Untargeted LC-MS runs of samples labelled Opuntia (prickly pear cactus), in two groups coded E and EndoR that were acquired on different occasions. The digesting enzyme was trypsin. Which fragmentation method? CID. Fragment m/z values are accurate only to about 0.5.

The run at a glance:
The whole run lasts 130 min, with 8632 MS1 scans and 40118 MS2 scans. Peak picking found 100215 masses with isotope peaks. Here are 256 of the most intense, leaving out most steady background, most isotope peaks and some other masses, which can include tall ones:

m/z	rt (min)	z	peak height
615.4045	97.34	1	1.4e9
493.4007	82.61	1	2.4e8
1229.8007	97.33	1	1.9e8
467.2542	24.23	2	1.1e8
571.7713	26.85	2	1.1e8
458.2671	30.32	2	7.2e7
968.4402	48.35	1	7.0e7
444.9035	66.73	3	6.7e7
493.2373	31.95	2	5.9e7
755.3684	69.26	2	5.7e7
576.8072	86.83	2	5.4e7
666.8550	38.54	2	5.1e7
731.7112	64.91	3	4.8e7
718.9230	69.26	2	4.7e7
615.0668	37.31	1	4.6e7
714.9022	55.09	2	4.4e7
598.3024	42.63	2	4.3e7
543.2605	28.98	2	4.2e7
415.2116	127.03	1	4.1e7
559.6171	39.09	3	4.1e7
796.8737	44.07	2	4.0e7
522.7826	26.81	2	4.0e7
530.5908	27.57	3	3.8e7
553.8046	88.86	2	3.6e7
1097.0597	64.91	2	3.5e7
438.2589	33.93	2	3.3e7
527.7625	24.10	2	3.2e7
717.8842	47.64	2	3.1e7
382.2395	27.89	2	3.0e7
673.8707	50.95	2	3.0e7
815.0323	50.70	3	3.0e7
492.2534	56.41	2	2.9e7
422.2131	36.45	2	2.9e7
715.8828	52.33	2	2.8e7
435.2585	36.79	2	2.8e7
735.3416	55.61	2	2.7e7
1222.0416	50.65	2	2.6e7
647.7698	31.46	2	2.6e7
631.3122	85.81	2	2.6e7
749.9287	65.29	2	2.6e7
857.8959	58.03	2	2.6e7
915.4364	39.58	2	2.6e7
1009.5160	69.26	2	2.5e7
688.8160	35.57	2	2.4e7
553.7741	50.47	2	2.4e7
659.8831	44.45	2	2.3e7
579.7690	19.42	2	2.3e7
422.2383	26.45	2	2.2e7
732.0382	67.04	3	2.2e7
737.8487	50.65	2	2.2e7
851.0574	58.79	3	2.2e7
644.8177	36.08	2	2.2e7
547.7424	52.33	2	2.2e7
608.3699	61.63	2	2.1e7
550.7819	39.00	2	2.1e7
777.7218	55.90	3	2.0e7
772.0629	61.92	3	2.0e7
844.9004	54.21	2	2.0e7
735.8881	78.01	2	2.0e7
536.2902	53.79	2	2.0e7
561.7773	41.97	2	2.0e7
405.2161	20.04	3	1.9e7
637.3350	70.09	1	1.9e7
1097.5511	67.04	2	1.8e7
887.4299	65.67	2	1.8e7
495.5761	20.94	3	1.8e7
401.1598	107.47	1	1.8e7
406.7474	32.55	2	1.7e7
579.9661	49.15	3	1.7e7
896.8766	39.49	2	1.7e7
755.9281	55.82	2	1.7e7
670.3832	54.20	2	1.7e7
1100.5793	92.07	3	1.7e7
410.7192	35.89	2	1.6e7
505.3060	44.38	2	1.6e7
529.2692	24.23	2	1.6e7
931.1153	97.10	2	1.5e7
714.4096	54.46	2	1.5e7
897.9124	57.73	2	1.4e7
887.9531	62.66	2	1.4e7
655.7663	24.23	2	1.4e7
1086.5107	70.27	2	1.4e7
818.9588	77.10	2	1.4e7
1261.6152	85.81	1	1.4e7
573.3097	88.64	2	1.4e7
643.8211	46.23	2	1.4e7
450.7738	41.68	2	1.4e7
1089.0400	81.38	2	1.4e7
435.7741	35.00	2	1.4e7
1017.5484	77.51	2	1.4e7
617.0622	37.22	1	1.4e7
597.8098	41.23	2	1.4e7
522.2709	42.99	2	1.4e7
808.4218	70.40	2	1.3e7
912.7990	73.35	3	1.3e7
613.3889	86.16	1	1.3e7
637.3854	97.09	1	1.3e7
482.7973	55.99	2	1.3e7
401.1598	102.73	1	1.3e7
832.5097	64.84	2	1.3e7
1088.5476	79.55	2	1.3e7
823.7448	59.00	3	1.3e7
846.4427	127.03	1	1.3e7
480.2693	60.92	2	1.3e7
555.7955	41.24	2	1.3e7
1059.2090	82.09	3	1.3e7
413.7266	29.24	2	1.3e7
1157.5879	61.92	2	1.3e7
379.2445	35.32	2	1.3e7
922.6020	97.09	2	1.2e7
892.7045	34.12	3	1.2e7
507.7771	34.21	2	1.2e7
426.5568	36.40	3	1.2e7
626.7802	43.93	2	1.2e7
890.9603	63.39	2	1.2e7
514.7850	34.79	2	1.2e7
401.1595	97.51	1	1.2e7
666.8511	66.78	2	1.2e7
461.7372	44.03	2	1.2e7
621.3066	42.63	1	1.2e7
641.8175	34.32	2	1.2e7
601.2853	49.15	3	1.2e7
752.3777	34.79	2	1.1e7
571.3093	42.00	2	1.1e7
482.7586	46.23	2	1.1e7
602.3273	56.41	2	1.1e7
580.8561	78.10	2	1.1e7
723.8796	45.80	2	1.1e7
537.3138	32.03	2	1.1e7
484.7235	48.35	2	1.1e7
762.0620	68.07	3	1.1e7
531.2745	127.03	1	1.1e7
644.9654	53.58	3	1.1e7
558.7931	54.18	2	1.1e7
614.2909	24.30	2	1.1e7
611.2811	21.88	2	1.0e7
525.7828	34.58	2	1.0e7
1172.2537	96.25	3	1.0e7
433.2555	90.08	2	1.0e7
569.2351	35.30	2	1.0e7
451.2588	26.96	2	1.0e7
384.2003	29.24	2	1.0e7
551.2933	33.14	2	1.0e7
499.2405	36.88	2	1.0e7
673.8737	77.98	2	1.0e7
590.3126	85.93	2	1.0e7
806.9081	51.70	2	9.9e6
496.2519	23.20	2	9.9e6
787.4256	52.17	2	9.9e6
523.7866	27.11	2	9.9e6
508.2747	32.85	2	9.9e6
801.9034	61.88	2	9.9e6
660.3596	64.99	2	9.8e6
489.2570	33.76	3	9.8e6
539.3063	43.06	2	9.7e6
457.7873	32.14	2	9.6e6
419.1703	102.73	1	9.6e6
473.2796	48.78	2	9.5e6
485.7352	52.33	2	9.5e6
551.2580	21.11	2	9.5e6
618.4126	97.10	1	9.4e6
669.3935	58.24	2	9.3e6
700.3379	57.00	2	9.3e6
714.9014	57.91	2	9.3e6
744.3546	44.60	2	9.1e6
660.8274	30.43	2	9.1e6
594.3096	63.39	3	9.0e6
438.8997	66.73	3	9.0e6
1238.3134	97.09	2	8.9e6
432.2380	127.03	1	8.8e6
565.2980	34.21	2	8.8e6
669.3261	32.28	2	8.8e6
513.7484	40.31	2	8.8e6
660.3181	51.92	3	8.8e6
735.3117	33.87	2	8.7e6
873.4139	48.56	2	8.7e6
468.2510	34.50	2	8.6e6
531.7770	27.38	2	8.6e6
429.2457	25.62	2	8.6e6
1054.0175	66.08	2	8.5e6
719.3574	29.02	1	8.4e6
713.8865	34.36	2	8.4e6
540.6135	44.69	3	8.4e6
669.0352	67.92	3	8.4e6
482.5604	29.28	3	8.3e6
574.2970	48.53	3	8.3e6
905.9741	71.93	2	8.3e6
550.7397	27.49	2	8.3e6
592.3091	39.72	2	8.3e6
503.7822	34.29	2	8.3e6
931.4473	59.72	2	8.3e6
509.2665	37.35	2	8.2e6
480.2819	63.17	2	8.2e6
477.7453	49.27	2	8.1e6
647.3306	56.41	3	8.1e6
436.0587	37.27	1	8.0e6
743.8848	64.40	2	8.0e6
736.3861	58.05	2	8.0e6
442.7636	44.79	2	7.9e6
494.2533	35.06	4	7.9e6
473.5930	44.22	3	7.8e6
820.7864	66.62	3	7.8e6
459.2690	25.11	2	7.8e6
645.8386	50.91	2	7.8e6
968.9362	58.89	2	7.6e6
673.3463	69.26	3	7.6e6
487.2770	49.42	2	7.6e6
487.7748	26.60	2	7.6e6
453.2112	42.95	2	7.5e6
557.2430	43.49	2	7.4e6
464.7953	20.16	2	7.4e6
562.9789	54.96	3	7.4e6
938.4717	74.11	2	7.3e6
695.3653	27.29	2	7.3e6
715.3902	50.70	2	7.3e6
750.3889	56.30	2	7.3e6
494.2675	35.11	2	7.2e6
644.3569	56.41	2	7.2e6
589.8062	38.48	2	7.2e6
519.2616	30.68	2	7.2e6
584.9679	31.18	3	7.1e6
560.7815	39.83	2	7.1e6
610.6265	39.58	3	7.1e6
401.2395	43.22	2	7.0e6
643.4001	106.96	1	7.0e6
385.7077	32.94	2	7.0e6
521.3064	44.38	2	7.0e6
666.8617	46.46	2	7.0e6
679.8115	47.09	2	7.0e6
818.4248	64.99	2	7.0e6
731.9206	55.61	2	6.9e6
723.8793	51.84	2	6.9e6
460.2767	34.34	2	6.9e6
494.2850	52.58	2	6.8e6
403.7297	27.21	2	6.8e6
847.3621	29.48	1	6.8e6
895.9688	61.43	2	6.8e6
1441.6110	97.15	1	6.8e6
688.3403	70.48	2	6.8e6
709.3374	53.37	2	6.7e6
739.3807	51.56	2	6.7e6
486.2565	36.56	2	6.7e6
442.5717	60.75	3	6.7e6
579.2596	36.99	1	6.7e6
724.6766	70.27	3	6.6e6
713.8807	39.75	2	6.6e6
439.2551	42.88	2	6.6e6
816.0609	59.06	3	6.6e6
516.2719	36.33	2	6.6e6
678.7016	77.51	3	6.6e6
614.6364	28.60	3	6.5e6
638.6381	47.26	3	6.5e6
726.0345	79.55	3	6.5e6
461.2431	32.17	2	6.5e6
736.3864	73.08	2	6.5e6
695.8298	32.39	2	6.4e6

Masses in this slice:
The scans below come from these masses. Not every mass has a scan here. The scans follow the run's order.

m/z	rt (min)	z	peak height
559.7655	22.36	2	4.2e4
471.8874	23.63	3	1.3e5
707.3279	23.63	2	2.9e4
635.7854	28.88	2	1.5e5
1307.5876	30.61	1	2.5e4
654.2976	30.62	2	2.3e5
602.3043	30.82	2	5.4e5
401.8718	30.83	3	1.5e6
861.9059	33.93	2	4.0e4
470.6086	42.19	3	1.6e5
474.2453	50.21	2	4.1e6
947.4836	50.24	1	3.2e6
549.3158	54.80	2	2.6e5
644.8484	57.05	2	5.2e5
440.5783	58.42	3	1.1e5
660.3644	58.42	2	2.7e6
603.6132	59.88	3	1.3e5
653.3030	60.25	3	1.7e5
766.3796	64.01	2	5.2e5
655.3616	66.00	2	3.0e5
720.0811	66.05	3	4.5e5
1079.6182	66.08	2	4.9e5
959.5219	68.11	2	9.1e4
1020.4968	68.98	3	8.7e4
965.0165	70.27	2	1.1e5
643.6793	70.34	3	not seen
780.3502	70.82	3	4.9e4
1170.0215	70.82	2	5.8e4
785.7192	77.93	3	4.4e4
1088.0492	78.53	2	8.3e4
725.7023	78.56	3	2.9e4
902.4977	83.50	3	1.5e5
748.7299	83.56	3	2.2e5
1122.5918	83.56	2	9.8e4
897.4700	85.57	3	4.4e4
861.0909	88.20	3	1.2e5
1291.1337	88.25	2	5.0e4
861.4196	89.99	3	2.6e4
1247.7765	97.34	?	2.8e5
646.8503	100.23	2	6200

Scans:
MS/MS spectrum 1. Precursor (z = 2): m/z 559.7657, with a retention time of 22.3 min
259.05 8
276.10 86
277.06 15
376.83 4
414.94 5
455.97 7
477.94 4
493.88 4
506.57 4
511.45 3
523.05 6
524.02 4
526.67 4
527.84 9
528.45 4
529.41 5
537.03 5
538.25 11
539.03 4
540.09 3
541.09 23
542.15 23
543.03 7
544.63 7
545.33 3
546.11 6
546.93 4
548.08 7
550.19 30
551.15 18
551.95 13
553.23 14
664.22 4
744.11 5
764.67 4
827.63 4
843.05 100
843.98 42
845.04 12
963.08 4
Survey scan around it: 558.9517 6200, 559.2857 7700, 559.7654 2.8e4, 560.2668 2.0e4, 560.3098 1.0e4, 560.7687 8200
Candidate sequences: none found

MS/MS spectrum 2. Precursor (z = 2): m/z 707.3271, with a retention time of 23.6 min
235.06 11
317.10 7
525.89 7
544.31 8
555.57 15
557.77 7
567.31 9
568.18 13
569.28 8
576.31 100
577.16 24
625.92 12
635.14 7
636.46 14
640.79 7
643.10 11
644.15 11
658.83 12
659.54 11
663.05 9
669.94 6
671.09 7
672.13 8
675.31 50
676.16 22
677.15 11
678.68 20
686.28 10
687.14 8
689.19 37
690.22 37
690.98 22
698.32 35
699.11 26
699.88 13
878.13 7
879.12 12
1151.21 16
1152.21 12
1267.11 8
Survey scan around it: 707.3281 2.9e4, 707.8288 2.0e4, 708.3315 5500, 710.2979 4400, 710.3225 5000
Candidate sequences:
1. YVTGDYM(ox)GGHAVK (confidence 99%)
Identified fragments: 235.06 = a2, 317.10 = y3, 525.89 = y10++, 567.31 = y11-H2O++, 568.18 = y6, 576.31 = y11++, 625.92 = y12++, 671.09 = a6, 698.32 = p-H2O++, 878.13 = y8, 1151.21 = y11, 1152.21 = y11 iso1

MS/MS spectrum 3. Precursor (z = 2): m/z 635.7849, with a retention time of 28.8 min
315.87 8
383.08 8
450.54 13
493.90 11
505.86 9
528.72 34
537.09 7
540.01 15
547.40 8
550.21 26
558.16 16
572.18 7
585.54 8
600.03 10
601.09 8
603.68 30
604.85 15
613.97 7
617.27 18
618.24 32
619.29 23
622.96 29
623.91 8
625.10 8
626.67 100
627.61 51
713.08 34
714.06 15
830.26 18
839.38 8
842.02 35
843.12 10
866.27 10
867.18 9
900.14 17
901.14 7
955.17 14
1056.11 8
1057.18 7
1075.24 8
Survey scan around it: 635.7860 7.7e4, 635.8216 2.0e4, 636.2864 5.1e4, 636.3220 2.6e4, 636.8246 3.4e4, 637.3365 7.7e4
Candidate sequences:
1. VDTIEYC(cam)NEK (confidence 70%)
2. VDTLEYC(cam)NEK (confidence 30%)
Identified fragments, assuming the first: 315.87 = b3, 528.72 = y8++, 540.01 = b5-H2O, 550.21 = y4, 558.16 = b5, 626.67 = p-H2O++, 713.08 = y5, 714.06 = y5 iso1, 842.02 = y6, 843.12 = y6 iso1, 955.17 = y7, 1056.11 = y8, 1057.18 = y8 iso1

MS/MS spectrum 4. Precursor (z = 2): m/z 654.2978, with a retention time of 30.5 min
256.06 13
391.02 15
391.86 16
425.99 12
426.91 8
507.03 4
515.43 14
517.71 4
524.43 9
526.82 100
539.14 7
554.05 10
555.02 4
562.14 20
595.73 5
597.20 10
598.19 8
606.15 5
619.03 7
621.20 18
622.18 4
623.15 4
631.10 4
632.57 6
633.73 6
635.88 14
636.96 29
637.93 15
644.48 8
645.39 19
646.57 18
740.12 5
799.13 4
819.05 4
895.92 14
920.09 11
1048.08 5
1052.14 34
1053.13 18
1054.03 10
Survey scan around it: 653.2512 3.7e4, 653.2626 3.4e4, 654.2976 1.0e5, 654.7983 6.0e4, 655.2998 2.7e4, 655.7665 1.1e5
Candidate sequences:
1. (ac)-AAAPEGSQYDTR (confidence 99%)
Identified fragments: 256.06 = b3, 391.02 = y3, 517.71 = y9-H2O++, 526.82 = y9++, 539.14 = b6, 554.05 = y4, 555.02 = y4 iso1, 562.14 = y10++, 645.39 = p-H2O++, 1052.14 = y9, 1053.13 = y9 iso1

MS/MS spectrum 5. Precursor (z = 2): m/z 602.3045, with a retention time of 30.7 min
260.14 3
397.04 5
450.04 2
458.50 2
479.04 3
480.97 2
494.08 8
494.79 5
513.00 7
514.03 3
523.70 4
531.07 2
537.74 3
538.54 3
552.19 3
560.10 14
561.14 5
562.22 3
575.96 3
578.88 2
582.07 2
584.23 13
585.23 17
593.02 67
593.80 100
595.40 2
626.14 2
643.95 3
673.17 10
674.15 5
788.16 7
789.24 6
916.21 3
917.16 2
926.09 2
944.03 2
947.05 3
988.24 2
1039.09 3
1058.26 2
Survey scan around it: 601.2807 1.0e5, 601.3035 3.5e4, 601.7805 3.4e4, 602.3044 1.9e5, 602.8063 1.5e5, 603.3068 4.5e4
Candidate sequences:
1. ESAQDIYHIK (confidence 99%)
Identified fragments: 260.14 = y2, 397.04 = y3, 494.08 = y8++, 513.00 = b5-H2O, 531.07 = b5, 537.74 = y9++, 560.10 = y4, 561.14 = y4 iso1, 593.02 = p-H2O++, 626.14 = b6-H2O, 643.95 = b6, 673.17 = y5, 674.15 = y5 iso1, 788.16 = y6, 926.09 = b8-H2O, 944.03 = b8

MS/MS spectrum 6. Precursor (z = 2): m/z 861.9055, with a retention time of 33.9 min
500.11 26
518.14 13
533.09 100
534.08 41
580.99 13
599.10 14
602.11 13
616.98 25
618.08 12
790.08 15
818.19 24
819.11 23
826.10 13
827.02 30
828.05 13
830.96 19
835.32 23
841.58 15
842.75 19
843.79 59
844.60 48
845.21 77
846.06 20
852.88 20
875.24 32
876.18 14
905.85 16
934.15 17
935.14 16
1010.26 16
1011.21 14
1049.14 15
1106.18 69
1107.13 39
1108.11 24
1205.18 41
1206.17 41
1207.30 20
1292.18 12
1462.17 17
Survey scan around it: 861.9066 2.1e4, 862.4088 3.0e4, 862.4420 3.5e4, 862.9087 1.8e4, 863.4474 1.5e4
Candidate sequences:
1. DSTTIVGDGSTQEAVN(deam)K (confidence 45%)
2. DSTTIVGDGSTQ(deam)EAVNK (confidence 40%)
3. another sequence or form (confidence 15%)
Identified fragments, assuming the first: 500.11 = b5-H2O, 518.14 = b5, 599.10 = b6-H2O, 616.98 = b6, 618.08 = b6 iso1, 790.08 = y7, 852.88 = p-H2O++, 934.15 = y9, 1049.14 = y10, 1106.18 = y11, 1107.13 = y11 iso1, 1205.18 = y12

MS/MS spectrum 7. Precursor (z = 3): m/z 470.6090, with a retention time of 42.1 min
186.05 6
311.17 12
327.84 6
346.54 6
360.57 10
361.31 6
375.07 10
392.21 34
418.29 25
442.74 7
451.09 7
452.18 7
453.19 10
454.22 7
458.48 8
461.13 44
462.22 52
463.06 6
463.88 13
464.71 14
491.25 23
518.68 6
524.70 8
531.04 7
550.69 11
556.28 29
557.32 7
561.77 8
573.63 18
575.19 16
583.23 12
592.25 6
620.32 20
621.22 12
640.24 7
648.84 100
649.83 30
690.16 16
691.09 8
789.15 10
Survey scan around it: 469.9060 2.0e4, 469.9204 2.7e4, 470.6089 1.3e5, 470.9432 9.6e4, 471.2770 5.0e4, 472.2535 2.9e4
Candidate sequences:
1. IGKPPQVDISSLR (confidence 99%)
Identified fragments: 311.17 = b6++, 360.57 = b7++, 375.07 = y3, 418.29 = b8++, 462.22 = y4, 463.06 = y4 iso1, 464.71 = p-H2O+++, 518.68 = b10++, 556.28 = y10++, 561.77 = b11++, 575.19 = y5, 620.32 = y11++, 648.84 = y12++, 690.16 = y6, 691.09 = y6 iso1

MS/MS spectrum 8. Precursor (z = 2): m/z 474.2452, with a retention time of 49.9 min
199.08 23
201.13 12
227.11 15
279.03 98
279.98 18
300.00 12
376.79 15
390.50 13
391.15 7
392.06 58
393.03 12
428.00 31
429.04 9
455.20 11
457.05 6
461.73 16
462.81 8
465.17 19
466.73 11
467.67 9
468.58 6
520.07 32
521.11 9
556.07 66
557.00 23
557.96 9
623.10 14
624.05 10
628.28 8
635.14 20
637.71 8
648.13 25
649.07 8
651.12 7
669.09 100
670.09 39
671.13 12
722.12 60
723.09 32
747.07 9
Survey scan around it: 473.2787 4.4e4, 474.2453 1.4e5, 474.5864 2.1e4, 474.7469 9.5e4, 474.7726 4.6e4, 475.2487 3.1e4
Candidate sequences:
1. AEVGAGALPY (confidence 99%)
Identified fragments: 279.03 = y2, 300.00 = b3, 392.06 = y3, 393.03 = y3 iso1, 428.00 = b5, 429.04 = b5 iso1, 457.05 = a6, 465.17 = p-H2O++, 520.07 = y5, 521.11 = y5 iso1, 556.07 = b7, 557.00 = b7 iso1, 648.13 = y7, 649.07 = y7 iso1, 651.12 = b8-H2O, 669.09 = b8, 670.09 = b8 iso1

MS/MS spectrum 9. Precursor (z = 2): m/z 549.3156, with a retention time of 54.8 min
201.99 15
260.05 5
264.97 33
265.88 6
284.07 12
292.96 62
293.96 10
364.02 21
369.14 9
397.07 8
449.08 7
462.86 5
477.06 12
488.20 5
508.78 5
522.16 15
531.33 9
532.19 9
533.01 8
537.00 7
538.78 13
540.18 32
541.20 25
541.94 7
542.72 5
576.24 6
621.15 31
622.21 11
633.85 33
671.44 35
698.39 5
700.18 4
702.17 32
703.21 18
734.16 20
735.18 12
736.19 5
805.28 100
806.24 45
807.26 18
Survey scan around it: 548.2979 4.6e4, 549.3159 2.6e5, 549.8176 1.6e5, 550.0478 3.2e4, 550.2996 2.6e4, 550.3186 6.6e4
Candidate sequences:
1. YEAIVYVLK (confidence 99%)
Identified fragments: 260.05 = y2, 264.97 = a2, 292.96 = b2, 364.02 = b3, 449.08 = a4, 477.06 = b4, 522.16 = y4, 540.18 = p-H2O++, 576.24 = b5, 621.15 = y5, 622.21 = y5 iso1, 805.28 = y7, 806.24 = y7 iso1

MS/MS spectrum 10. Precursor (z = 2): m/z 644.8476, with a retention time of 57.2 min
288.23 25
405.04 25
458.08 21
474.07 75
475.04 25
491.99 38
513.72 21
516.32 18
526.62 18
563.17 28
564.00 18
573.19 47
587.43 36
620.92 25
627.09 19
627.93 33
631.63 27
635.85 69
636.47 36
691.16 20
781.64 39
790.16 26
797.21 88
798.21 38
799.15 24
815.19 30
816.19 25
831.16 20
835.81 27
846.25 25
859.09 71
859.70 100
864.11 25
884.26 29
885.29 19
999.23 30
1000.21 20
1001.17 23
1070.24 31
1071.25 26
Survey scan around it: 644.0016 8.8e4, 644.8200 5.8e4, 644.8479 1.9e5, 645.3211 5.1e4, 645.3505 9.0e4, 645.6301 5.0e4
Candidate sequences:
1. AFADSPIIGEIR (confidence 99%)
Identified fragments: 288.23 = y2, 405.04 = b4, 474.07 = y4, 475.04 = y4 iso1, 491.99 = b5, 587.43 = y5, 635.85 = p-H2O++, 636.47 = p-NH3++, 797.21 = y7, 798.21 = y7 iso1, 815.19 = b8, 884.26 = y8, 885.29 = y8 iso1, 999.23 = y9, 1000.21 = y9 iso1, 1001.17 = b10, 1070.24 = y10, 1071.25 = y10 iso1

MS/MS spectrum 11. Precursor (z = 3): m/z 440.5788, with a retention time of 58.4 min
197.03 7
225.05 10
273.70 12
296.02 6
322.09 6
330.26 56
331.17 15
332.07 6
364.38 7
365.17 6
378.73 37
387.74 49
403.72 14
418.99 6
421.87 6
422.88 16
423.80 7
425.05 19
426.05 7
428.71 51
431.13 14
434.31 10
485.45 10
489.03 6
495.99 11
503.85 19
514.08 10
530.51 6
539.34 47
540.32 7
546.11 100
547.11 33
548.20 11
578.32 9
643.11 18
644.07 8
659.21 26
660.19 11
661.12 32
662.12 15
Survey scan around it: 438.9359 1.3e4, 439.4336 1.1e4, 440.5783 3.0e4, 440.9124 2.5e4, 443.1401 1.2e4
Candidate sequences:
1. EIAEAFLGQTIK (confidence 99%)
Identified fragments: 225.05 = b2-H2O, 273.70 = y5++, 296.02 = b3-H2O, 330.26 = y6++, 378.73 = b7-H2O++, 387.74 = b7++, 403.72 = y7++, 425.05 = b4-H2O, 426.05 = b4-H2O iso1, 489.03 = y4, 495.99 = b5-H2O, 503.85 = y9++, 514.08 = b5, 539.34 = y10++, 546.11 = y5, 547.11 = y5 iso1, 578.32 = b11-H2O++, 643.11 = b6-H2O, 644.07 = b6-H2O iso1, 659.21 = y6, 660.19 = y6 iso1, 661.12 = b6, 662.12 = b6 iso1

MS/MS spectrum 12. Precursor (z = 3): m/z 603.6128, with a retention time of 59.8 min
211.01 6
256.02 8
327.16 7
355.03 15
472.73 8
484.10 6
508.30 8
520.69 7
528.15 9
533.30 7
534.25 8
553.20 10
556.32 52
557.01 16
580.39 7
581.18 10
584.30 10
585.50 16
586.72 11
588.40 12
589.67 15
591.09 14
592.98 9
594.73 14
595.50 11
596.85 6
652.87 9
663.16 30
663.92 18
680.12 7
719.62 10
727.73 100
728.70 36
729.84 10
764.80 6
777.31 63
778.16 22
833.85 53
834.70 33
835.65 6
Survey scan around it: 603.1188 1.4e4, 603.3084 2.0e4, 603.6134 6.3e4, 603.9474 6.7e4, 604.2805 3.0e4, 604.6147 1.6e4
Candidate sequences:
1. AALVEFYAPWC(cam)GHC(cam)K (confidence 95%)
Identified fragments: 256.02 = b3, 327.16 = a4, 472.73 = y7++ or b9-H2O++, 508.30 = y8++, 556.32 = y13+++, 589.67 = y9++, 663.16 = y10++, 727.73 = y11++, 777.31 = y12++, 833.85 = y13++

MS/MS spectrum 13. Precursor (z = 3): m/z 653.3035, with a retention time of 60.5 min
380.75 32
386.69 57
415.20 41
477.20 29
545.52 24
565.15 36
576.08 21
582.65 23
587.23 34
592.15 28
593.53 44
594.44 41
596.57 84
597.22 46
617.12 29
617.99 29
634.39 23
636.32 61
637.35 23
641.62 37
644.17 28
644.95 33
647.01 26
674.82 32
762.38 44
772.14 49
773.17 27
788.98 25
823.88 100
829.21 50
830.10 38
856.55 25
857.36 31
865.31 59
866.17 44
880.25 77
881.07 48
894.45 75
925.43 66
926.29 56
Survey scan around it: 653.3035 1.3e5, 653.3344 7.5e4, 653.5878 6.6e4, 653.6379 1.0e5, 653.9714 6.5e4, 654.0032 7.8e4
Candidate sequences:
1. VEWMHIDM(ox)AGPVWNEK (confidence 60%)
2. VEWM(ox)HIDMAGPVWNEK (confidence 30%)
Identified fragments, assuming the first: 415.20 = b3 or y7++, 565.15 = b9++, 576.08 = y4, 593.53 = b10++, 772.14 = y6 or y13++, 829.21 = y7, 865.31 = y14++

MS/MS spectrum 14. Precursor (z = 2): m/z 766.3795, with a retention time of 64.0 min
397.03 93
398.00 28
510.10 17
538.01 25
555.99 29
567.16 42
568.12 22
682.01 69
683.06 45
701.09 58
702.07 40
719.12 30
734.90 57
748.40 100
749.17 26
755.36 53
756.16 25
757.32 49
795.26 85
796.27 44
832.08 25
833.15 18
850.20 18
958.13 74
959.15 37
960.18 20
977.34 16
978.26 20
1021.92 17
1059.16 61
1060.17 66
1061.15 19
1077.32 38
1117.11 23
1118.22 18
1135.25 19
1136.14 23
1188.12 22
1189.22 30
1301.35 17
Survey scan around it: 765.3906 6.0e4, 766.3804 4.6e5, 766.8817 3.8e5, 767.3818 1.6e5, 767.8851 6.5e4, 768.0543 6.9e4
Candidate sequences:
1. ETLETYIDGISYK (confidence 99%)
Identified fragments: 397.03 = y3, 398.00 = y3 iso1, 510.10 = y4, 555.99 = b5-H2O, 567.16 = y5, 682.01 = y6, 719.12 = b6-H2O, 757.32 = p-H2O++, 795.26 = y7, 796.27 = y7 iso1, 832.08 = b7-H2O, 850.20 = b7, 958.13 = y8, 959.15 = y8 iso1, 1059.16 = y9, 1135.25 = b10, 1188.12 = y10, 1301.35 = y11

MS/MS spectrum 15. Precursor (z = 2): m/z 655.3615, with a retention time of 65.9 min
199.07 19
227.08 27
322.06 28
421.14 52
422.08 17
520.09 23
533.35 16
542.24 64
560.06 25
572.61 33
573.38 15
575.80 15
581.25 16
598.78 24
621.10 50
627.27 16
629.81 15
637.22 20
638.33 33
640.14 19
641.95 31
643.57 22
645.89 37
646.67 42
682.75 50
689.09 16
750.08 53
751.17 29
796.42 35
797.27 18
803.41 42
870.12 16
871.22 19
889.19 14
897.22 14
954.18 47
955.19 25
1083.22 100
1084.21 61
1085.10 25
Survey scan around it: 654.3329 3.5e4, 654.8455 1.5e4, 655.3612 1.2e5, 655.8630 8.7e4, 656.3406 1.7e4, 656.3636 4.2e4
Candidate sequences:
1. IIEGFETVVFR (confidence 99%)
Identified fragments: 199.07 = a2, 227.08 = b2, 322.06 = y2, 421.14 = y3, 422.08 = y3 iso1, 520.09 = y4, 542.24 = y9++, 560.06 = b5, 598.78 = y10++, 621.10 = y5, 645.89 = p-H2O++, 689.09 = b6, 750.08 = y6, 751.17 = y6 iso1, 871.22 = b8-H2O, 889.19 = b8, 897.22 = y7, 954.18 = y8, 955.19 = y8 iso1, 1083.22 = y9, 1084.21 = y9 iso1

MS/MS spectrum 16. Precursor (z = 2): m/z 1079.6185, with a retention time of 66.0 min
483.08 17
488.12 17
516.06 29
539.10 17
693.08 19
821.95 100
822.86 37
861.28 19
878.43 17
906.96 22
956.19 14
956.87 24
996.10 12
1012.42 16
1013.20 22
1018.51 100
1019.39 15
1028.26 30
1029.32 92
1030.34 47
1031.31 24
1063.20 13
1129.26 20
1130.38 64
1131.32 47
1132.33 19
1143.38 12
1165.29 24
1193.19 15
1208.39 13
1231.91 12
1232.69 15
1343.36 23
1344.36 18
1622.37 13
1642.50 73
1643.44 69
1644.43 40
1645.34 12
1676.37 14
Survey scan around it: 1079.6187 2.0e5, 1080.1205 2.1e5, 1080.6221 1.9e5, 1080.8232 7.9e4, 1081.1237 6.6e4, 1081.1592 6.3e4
Candidate sequences:
1. VFVGLPTTGGVTPAPAPLPAPAK (confidence 99%)
Identified fragments: 483.08 = y5, 488.12 = a5, 516.06 = b5, 693.08 = y7, 821.95 = y18++, 861.28 = y9, 878.43 = y19++, 906.96 = y20++, 956.19 = y21++, 1028.26 = b11, 1029.32 = y11, 1030.34 = y11 iso1, 1129.26 = b12, 1130.38 = y12, 1131.32 = y12 iso1, 1208.39 = b13-H2O, 1343.36 = y15, 1344.36 = y15 iso1, 1642.50 = y18, 1643.44 = y18 iso1

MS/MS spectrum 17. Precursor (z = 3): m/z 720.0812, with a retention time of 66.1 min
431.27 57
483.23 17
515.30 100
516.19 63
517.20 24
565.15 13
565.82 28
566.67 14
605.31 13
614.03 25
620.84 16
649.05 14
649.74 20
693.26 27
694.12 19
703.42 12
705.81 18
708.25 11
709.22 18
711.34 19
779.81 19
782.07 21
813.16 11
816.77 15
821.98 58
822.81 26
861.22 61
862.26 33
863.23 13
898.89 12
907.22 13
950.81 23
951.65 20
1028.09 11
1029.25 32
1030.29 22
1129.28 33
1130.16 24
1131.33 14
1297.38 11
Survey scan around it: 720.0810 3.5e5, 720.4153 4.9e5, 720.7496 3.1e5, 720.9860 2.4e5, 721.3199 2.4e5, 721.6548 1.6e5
Same neutral mass as scan 16, at another charge and at about the same time. The peaks in common include that scan's b12, y5, y7, y9, y11, y18++ and y20++.
Candidate sequences:
1. VFVGLPTTGGVTPAPAPLPAPAK (confidence 90%)
Identified fragments: 431.27 = y9++, 483.23 = y5, 515.30 = y11++, 565.15 = b12++, 565.82 = y12++, 614.03 = b13++, 649.05 = b14++, 693.26 = y7, 782.07 = b17++, 821.98 = y18++, 861.22 = y9, 862.26 = y9 iso1, 907.22 = y20++, 1029.25 = y11, 1030.29 = y11 iso1, 1129.28 = b12, 1130.16 = b12 iso1, 1297.38 = b14

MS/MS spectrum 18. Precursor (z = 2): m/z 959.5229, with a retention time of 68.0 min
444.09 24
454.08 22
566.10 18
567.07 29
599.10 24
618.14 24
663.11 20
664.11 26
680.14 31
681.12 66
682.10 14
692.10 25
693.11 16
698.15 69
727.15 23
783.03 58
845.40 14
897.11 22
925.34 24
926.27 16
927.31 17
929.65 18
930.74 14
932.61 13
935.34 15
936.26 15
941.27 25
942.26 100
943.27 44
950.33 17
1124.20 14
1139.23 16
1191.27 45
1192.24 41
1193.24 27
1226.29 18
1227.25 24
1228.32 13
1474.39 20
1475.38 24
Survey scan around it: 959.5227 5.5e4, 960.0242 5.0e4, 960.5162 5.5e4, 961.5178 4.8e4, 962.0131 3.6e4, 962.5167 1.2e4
Candidate sequences:
1. VETGVLKPGM(ox)VVTFGPTGL (confidence 25%)
2. VETGVIKPGM(ox)VVTFGPTGL (confidence 25%)
3. another sequence or form (confidence 50%)
Identified fragments, assuming the first: 444.09 = y5, 599.10 = b6, 664.11 = b13++, 692.10 = y7, 727.15 = b7, 845.40 = y17++, 950.33 = p-H2O++, 1191.27 = y12, 1192.24 = y12 iso1, 1226.29 = b12, 1474.39 = b14

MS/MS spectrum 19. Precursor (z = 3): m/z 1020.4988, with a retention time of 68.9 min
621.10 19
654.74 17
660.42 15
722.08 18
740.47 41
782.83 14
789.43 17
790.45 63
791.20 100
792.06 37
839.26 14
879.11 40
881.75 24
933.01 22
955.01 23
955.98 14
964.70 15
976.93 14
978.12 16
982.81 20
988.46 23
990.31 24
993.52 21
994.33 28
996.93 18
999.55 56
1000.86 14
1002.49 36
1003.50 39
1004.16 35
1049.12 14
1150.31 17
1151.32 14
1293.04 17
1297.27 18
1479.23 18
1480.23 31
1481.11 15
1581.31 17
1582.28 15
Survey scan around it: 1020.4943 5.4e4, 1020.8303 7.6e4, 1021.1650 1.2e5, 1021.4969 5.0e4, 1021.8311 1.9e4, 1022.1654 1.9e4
Candidate sequences:
1. LM(ox)EGEHTGPINIGNPGEFTM(ox)LELAETVK (confidence 90%)
Identified fragments: 654.74 = b12++, 660.42 = y6, 740.47 = b14++, 789.43 = y7, 791.20 = y14++, 881.75 = b17++, 933.01 = y17++, 982.81 = y27+++, 990.31 = y18++, 996.93 = b19-H2O++, 1293.04 = b24++

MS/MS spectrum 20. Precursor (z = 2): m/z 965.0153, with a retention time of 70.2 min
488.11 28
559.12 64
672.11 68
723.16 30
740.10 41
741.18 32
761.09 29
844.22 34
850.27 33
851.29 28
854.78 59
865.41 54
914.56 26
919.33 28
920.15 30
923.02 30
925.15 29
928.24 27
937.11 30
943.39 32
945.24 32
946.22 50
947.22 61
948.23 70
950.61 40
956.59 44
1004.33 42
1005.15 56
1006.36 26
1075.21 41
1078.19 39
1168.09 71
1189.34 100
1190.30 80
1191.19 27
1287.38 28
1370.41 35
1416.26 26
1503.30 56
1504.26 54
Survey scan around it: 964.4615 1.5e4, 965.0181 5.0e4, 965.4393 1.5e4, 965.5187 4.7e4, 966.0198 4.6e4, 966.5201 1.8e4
Candidate sequences:
1. AQLISNINAC(cam)TAIADVVR (confidence 99%)
Identified fragments: 488.11 = y4, 559.12 = y5, 672.11 = y6, 723.16 = b7-NH3, 740.10 = b7, 844.22 = y8, 865.41 = y16++, 925.15 = b9, 956.59 = p-NH3++, 1004.33 = y9, 1075.21 = y10, 1189.34 = y11, 1190.30 = y11 iso1, 1370.41 = b13, 1416.26 = y13, 1503.30 = y14, 1504.26 = y14 iso1

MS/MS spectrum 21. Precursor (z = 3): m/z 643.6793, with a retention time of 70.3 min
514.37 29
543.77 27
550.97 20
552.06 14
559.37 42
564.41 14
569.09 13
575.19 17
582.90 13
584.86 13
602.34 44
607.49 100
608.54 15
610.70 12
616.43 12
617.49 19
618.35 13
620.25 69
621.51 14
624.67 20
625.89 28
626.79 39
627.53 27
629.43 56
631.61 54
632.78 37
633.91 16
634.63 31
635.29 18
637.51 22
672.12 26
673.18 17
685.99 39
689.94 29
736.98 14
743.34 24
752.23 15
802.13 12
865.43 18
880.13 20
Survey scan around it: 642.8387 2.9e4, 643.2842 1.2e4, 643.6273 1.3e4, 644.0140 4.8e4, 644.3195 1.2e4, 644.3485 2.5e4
Candidate sequences:
1. AQLISNINAC(cam)TAIADVVR (confidence 90%)
Identified fragments: 559.37 = y5, 620.25 = b12-H2O++, 629.43 = b12++, 685.99 = b13++, 743.34 = y7, 865.43 = y16++

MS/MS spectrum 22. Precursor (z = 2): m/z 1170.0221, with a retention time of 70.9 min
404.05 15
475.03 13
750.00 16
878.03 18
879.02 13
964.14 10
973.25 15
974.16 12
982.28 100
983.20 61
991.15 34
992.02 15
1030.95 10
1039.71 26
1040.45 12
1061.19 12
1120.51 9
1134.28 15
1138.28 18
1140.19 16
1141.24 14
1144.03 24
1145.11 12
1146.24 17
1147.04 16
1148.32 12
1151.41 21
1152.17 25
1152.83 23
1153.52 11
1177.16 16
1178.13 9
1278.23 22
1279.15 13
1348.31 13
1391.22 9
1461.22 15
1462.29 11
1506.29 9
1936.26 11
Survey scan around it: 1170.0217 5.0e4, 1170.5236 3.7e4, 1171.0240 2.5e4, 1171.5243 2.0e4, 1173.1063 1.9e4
Candidate sequences:
1. FLDPDTGSDLTWLQC(cam)DAPC(cam)K (confidence 99%)
Identified fragments: 404.05 = y3, 475.03 = y4, 750.00 = y6, 878.03 = y7, 879.02 = y7 iso1, 973.25 = y8-H2O or y17-H2O++, 982.28 = y17++, 991.15 = y8, 992.02 = y8 iso1, 1039.71 = y18++, 1061.19 = b10, 1134.28 = a11, 1177.16 = y9, 1178.13 = y9 iso1, 1278.23 = y10, 1279.15 = y10 iso1, 1348.31 = b12, 1391.22 = y11, 1461.22 = b13, 1462.29 = b13 iso1, 1506.29 = y12

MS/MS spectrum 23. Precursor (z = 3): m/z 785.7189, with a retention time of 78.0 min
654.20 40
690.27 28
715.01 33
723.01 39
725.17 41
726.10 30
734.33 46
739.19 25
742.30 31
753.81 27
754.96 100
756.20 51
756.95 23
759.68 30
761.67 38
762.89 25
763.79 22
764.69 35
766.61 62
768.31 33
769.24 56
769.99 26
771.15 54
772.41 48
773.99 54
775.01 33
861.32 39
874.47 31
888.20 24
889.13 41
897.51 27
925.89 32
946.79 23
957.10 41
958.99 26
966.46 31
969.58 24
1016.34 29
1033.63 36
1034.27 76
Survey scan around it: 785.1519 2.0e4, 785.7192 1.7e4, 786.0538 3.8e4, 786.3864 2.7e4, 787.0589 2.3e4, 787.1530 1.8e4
Candidate sequences:
1. GFNWGPQTQPIVAAFSENYTK (confidence 90%)
Identified fragments: 654.20 = y5, 734.33 = y13++ or b14++, 888.20 = y7 or b8, 897.51 = y16++, 925.89 = y17++, 1016.34 = b9

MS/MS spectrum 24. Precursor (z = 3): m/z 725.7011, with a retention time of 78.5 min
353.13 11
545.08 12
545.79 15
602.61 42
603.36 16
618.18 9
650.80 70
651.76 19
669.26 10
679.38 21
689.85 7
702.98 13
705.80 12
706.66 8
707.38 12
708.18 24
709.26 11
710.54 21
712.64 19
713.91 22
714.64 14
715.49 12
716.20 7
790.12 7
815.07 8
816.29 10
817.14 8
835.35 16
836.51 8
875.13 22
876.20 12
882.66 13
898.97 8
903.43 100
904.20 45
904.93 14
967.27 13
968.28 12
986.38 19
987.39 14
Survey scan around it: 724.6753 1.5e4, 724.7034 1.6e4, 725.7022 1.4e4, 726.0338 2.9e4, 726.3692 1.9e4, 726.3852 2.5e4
Candidate sequences:
1. GLGGSGDPAYPGGPLFNPLGFGK (confidence 90%)
Identified fragments: 602.61 = y12++, 618.18 = y6, 650.80 = y13++, 816.29 = y16++, 986.38 = b21++

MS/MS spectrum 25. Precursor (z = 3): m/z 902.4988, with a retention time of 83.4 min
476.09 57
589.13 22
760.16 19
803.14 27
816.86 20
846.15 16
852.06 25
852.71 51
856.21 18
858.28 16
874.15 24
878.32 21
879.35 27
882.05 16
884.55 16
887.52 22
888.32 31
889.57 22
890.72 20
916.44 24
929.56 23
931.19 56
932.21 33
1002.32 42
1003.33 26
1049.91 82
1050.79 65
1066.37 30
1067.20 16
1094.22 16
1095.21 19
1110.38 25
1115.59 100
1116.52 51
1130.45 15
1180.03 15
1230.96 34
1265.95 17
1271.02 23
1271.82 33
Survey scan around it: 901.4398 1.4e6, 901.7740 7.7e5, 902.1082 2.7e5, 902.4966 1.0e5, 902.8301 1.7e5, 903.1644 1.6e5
Candidate sequences:
1. IAGSVSPNEPAAPASLGLAAGATILETVK (confidence 90%)
Identified fragments: 476.09 = y4, 589.13 = y5, 760.16 = b17++, 803.14 = y7, 816.86 = b18++, 852.71 = b19++, 856.21 = y8-H2O, 874.15 = y8, 888.32 = b20++, 916.44 = b21++, 931.19 = y9, 932.21 = y9 iso1, 1002.32 = y10, 1003.33 = y10 iso1, 1049.91 = b24-H2O++, 1066.37 = a12, 1094.22 = b12, 1115.59 = b25++, 1130.45 = y24-H2O++, 1180.03 = b26++ or y25-H2O++, 1230.96 = b27++, 1271.02 = b28-H2O++

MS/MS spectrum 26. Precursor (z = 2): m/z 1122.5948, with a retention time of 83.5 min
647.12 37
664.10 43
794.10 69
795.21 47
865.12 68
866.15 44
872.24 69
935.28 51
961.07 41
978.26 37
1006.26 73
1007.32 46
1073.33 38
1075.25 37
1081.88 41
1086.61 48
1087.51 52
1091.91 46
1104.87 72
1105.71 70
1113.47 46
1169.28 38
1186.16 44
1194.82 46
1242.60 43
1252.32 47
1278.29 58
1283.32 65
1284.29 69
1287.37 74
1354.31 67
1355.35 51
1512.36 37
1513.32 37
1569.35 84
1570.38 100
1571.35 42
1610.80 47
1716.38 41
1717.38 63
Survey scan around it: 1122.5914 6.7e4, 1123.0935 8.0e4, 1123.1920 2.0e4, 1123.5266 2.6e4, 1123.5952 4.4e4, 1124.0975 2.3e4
Candidate sequences:
1. VPVTMFGGTANYASALYLAAVK (confidence 90%)
Identified fragments: 664.10 = y6, 935.28 = y9, 961.07 = b10, 1006.26 = y10, 1007.32 = y10 iso1, 1075.25 = b11, 1113.47 = p-H2O++, 1169.28 = y11, 1283.32 = y12, 1354.31 = y13, 1355.35 = y13 iso1, 1512.36 = y15, 1513.32 = y15 iso1, 1569.35 = y16, 1570.38 = y16 iso1

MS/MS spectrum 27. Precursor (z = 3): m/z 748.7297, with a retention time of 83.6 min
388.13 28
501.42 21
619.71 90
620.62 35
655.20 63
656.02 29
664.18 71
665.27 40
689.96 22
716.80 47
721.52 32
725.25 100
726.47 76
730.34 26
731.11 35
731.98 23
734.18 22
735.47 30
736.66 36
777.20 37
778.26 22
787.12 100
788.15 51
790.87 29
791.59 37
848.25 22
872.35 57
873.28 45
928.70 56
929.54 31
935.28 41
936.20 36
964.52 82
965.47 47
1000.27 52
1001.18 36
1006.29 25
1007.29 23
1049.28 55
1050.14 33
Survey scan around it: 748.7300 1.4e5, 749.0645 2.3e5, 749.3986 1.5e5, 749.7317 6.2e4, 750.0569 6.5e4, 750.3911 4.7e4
Same neutral mass as scan 26, in a different charge state and at about the same time. Recurring here: that scan's y6, y9 and y10.
Candidate sequences:
1. VPVTMFGGTANYASALYLAAVK (confidence 90%)
Identified fragments: 388.13 = y4, 501.42 = y5, 619.71 = b12++, 655.20 = b13++, 664.18 = y6, 665.27 = y6 iso1, 689.96 = b14-H2O++, 725.25 = b15-H2O++, 734.18 = b15++, 777.20 = y7, 778.26 = y7 iso1, 790.87 = b16++, 848.25 = y8, 872.35 = b17++, 928.70 = b18++, 935.28 = y9, 964.52 = b19++, 1000.27 = b20++, 1006.29 = y10, 1049.28 = b21++

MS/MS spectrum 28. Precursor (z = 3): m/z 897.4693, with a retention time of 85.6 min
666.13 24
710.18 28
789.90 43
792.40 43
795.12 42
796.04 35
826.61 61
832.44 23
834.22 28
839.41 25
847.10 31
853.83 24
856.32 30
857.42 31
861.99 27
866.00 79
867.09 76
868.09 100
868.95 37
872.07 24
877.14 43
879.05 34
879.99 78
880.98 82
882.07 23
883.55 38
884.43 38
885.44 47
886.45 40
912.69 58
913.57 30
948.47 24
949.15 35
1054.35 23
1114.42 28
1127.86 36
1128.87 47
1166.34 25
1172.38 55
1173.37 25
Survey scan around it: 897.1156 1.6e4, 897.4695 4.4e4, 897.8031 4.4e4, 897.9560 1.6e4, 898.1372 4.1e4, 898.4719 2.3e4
Candidate sequences:
1. LDGLVVIGGVTSNTDAAQLAETFAEAK (confidence 90%)
Identified fragments: 666.13 = y6, 792.40 = b17++, 834.22 = y16++, 856.32 = b18++, 884.43 = y17++, 948.47 = b20++

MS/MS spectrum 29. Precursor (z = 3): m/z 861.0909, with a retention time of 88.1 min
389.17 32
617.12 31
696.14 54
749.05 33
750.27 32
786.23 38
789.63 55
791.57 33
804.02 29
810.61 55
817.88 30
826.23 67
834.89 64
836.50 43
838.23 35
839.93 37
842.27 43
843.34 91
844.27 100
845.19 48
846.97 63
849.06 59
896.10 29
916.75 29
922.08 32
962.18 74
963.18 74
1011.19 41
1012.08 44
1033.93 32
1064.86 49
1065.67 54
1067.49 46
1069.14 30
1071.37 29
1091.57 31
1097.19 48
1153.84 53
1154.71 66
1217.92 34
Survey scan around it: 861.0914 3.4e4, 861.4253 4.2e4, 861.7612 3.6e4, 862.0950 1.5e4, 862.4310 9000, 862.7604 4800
Candidate sequences:
1. VYDNGSIFDPAVLDLTDEDLLEK (confidence 90%)
Identified fragments: 389.17 = y3, 617.12 = y5, 786.23 = y14++, 810.61 = b15++, 843.34 = y15++, 896.10 = b8, 916.75 = y16++, 1097.19 = b20++, 1153.84 = b21++, 1217.92 = b22++

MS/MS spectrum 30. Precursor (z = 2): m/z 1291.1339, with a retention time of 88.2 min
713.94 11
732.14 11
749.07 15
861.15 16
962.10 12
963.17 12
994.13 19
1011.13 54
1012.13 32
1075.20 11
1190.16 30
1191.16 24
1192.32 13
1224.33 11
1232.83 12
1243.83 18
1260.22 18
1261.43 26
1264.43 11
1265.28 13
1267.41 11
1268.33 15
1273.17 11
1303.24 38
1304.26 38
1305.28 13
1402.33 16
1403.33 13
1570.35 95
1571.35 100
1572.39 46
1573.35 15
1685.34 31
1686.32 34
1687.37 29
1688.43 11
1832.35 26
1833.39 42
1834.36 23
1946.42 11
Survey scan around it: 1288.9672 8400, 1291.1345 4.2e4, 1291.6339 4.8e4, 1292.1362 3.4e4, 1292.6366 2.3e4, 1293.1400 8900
Candidate sequences:
1. VYDNGSIFDPAVLDLTDEDLLEK (confidence 90%)
Identified fragments: 732.14 = b7-NH3, 749.07 = b7, 861.15 = y7, 962.10 = y8, 994.13 = b9-NH3, 1011.13 = b9, 1012.13 = b9 iso1, 1075.20 = y9, 1190.16 = y10, 1191.16 = y10 iso1, 1260.22 = b12-H2O, 1261.43 = b12-NH3, 1303.24 = y11, 1304.26 = y11 iso1, 1402.33 = y12, 1403.33 = y12 iso1, 1570.35 = y14, 1571.35 = y14 iso1

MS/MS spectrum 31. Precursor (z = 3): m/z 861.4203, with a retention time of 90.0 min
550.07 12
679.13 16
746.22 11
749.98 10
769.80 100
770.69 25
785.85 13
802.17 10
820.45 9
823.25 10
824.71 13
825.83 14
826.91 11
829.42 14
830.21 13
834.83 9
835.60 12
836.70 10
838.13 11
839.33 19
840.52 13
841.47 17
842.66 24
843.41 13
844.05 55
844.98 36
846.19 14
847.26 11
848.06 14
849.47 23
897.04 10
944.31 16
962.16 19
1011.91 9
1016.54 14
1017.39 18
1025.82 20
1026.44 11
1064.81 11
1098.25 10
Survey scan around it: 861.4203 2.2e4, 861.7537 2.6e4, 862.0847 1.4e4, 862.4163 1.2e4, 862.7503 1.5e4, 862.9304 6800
Candidate sequences:
1. VYDN(deam)GSIFDPAVLDLTDEDLLEK (confidence 25%)
2. another sequence or form (confidence 75%)
Identified fragments: 550.07 = b5, 746.22 = y6, 785.85 = y14++, 843.41 = y15++ or y7-H2O, 1017.39 = y18++

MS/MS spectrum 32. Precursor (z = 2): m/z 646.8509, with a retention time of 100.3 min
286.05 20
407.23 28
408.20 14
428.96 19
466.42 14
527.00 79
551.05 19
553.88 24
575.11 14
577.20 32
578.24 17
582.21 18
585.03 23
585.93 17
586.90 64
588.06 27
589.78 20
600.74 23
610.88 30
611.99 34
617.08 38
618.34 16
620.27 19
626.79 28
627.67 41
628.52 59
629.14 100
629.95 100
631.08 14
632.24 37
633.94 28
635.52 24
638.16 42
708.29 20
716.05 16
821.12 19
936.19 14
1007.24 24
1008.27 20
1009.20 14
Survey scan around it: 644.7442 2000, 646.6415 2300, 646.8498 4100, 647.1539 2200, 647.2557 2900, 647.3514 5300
Candidate sequences:
1. DAVADIMGLLFK (confidence 99%)
Identified fragments: 286.05 = b3, 407.23 = y3, 553.88 = y10++, 577.20 = y5, 585.03 = b6, 638.16 = p-H2O++, 708.29 = y6, 716.05 = b7, 821.12 = y7, 936.19 = y8, 1007.24 = y9

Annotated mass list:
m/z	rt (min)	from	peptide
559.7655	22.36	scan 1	unknown
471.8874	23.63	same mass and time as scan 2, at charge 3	YVTGDYM(ox)GGHAVK
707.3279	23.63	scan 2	YVTGDYM(ox)GGHAVK
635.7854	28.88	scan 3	VDTIEYC(cam)NEK (I or L uncertain)
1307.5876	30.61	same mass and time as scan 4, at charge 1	(ac)-AAAPEGSQYDTR
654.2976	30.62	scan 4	(ac)-AAAPEGSQYDTR
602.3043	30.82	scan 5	ESAQDIYHIK
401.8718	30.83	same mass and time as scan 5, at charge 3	ESAQDIYHIK
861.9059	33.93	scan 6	DSTTIVGDGSTQEAVN(deam)K (site uncertain)
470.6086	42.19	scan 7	IGKPPQVDISSLR
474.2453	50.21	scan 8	AEVGAGALPY
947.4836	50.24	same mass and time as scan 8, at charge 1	AEVGAGALPY
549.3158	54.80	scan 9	YEAIVYVLK
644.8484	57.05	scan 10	AFADSPIIGEIR
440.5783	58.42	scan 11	EIAEAFLGQTIK
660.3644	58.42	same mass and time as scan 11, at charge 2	EIAEAFLGQTIK
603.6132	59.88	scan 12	AALVEFYAPWC(cam)GHC(cam)K
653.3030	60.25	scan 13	VEWMHIDM(ox)AGPVWNEK (site uncertain)
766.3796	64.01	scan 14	ETLETYIDGISYK
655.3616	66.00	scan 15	IIEGFETVVFR
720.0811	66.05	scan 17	VFVGLPTTGGVTPAPAPLPAPAK
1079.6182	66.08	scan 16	VFVGLPTTGGVTPAPAPLPAPAK
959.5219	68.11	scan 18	VETGVLKPGM(ox)VVTFGPTGL (only a guess)
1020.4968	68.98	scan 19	LM(ox)EGEHTGPINIGNPGEFTM(ox)LELAETVK
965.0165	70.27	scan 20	AQLISNINAC(cam)TAIADVVR
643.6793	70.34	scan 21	AQLISNINAC(cam)TAIADVVR
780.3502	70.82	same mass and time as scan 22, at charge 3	FLDPDTGSDLTWLQC(cam)DAPC(cam)K
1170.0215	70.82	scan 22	FLDPDTGSDLTWLQC(cam)DAPC(cam)K
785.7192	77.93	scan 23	GFNWGPQTQPIVAAFSENYTK
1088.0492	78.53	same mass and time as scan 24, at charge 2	GLGGSGDPAYPGGPLFNPLGFGK
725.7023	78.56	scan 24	GLGGSGDPAYPGGPLFNPLGFGK
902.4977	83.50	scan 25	IAGSVSPNEPAAPASLGLAAGATILETVK
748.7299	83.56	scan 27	VPVTMFGGTANYASALYLAAVK
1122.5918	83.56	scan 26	VPVTMFGGTANYASALYLAAVK
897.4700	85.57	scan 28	LDGLVVIGGVTSNTDAAQLAETFAEAK
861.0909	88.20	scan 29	VYDNGSIFDPAVLDLTDEDLLEK
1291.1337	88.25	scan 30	VYDNGSIFDPAVLDLTDEDLLEK
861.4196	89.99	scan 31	VYDN(deam)GSIFDPAVLDLTDEDLLEK (only a guess)
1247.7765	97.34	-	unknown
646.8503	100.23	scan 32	DAVADIMGLLFK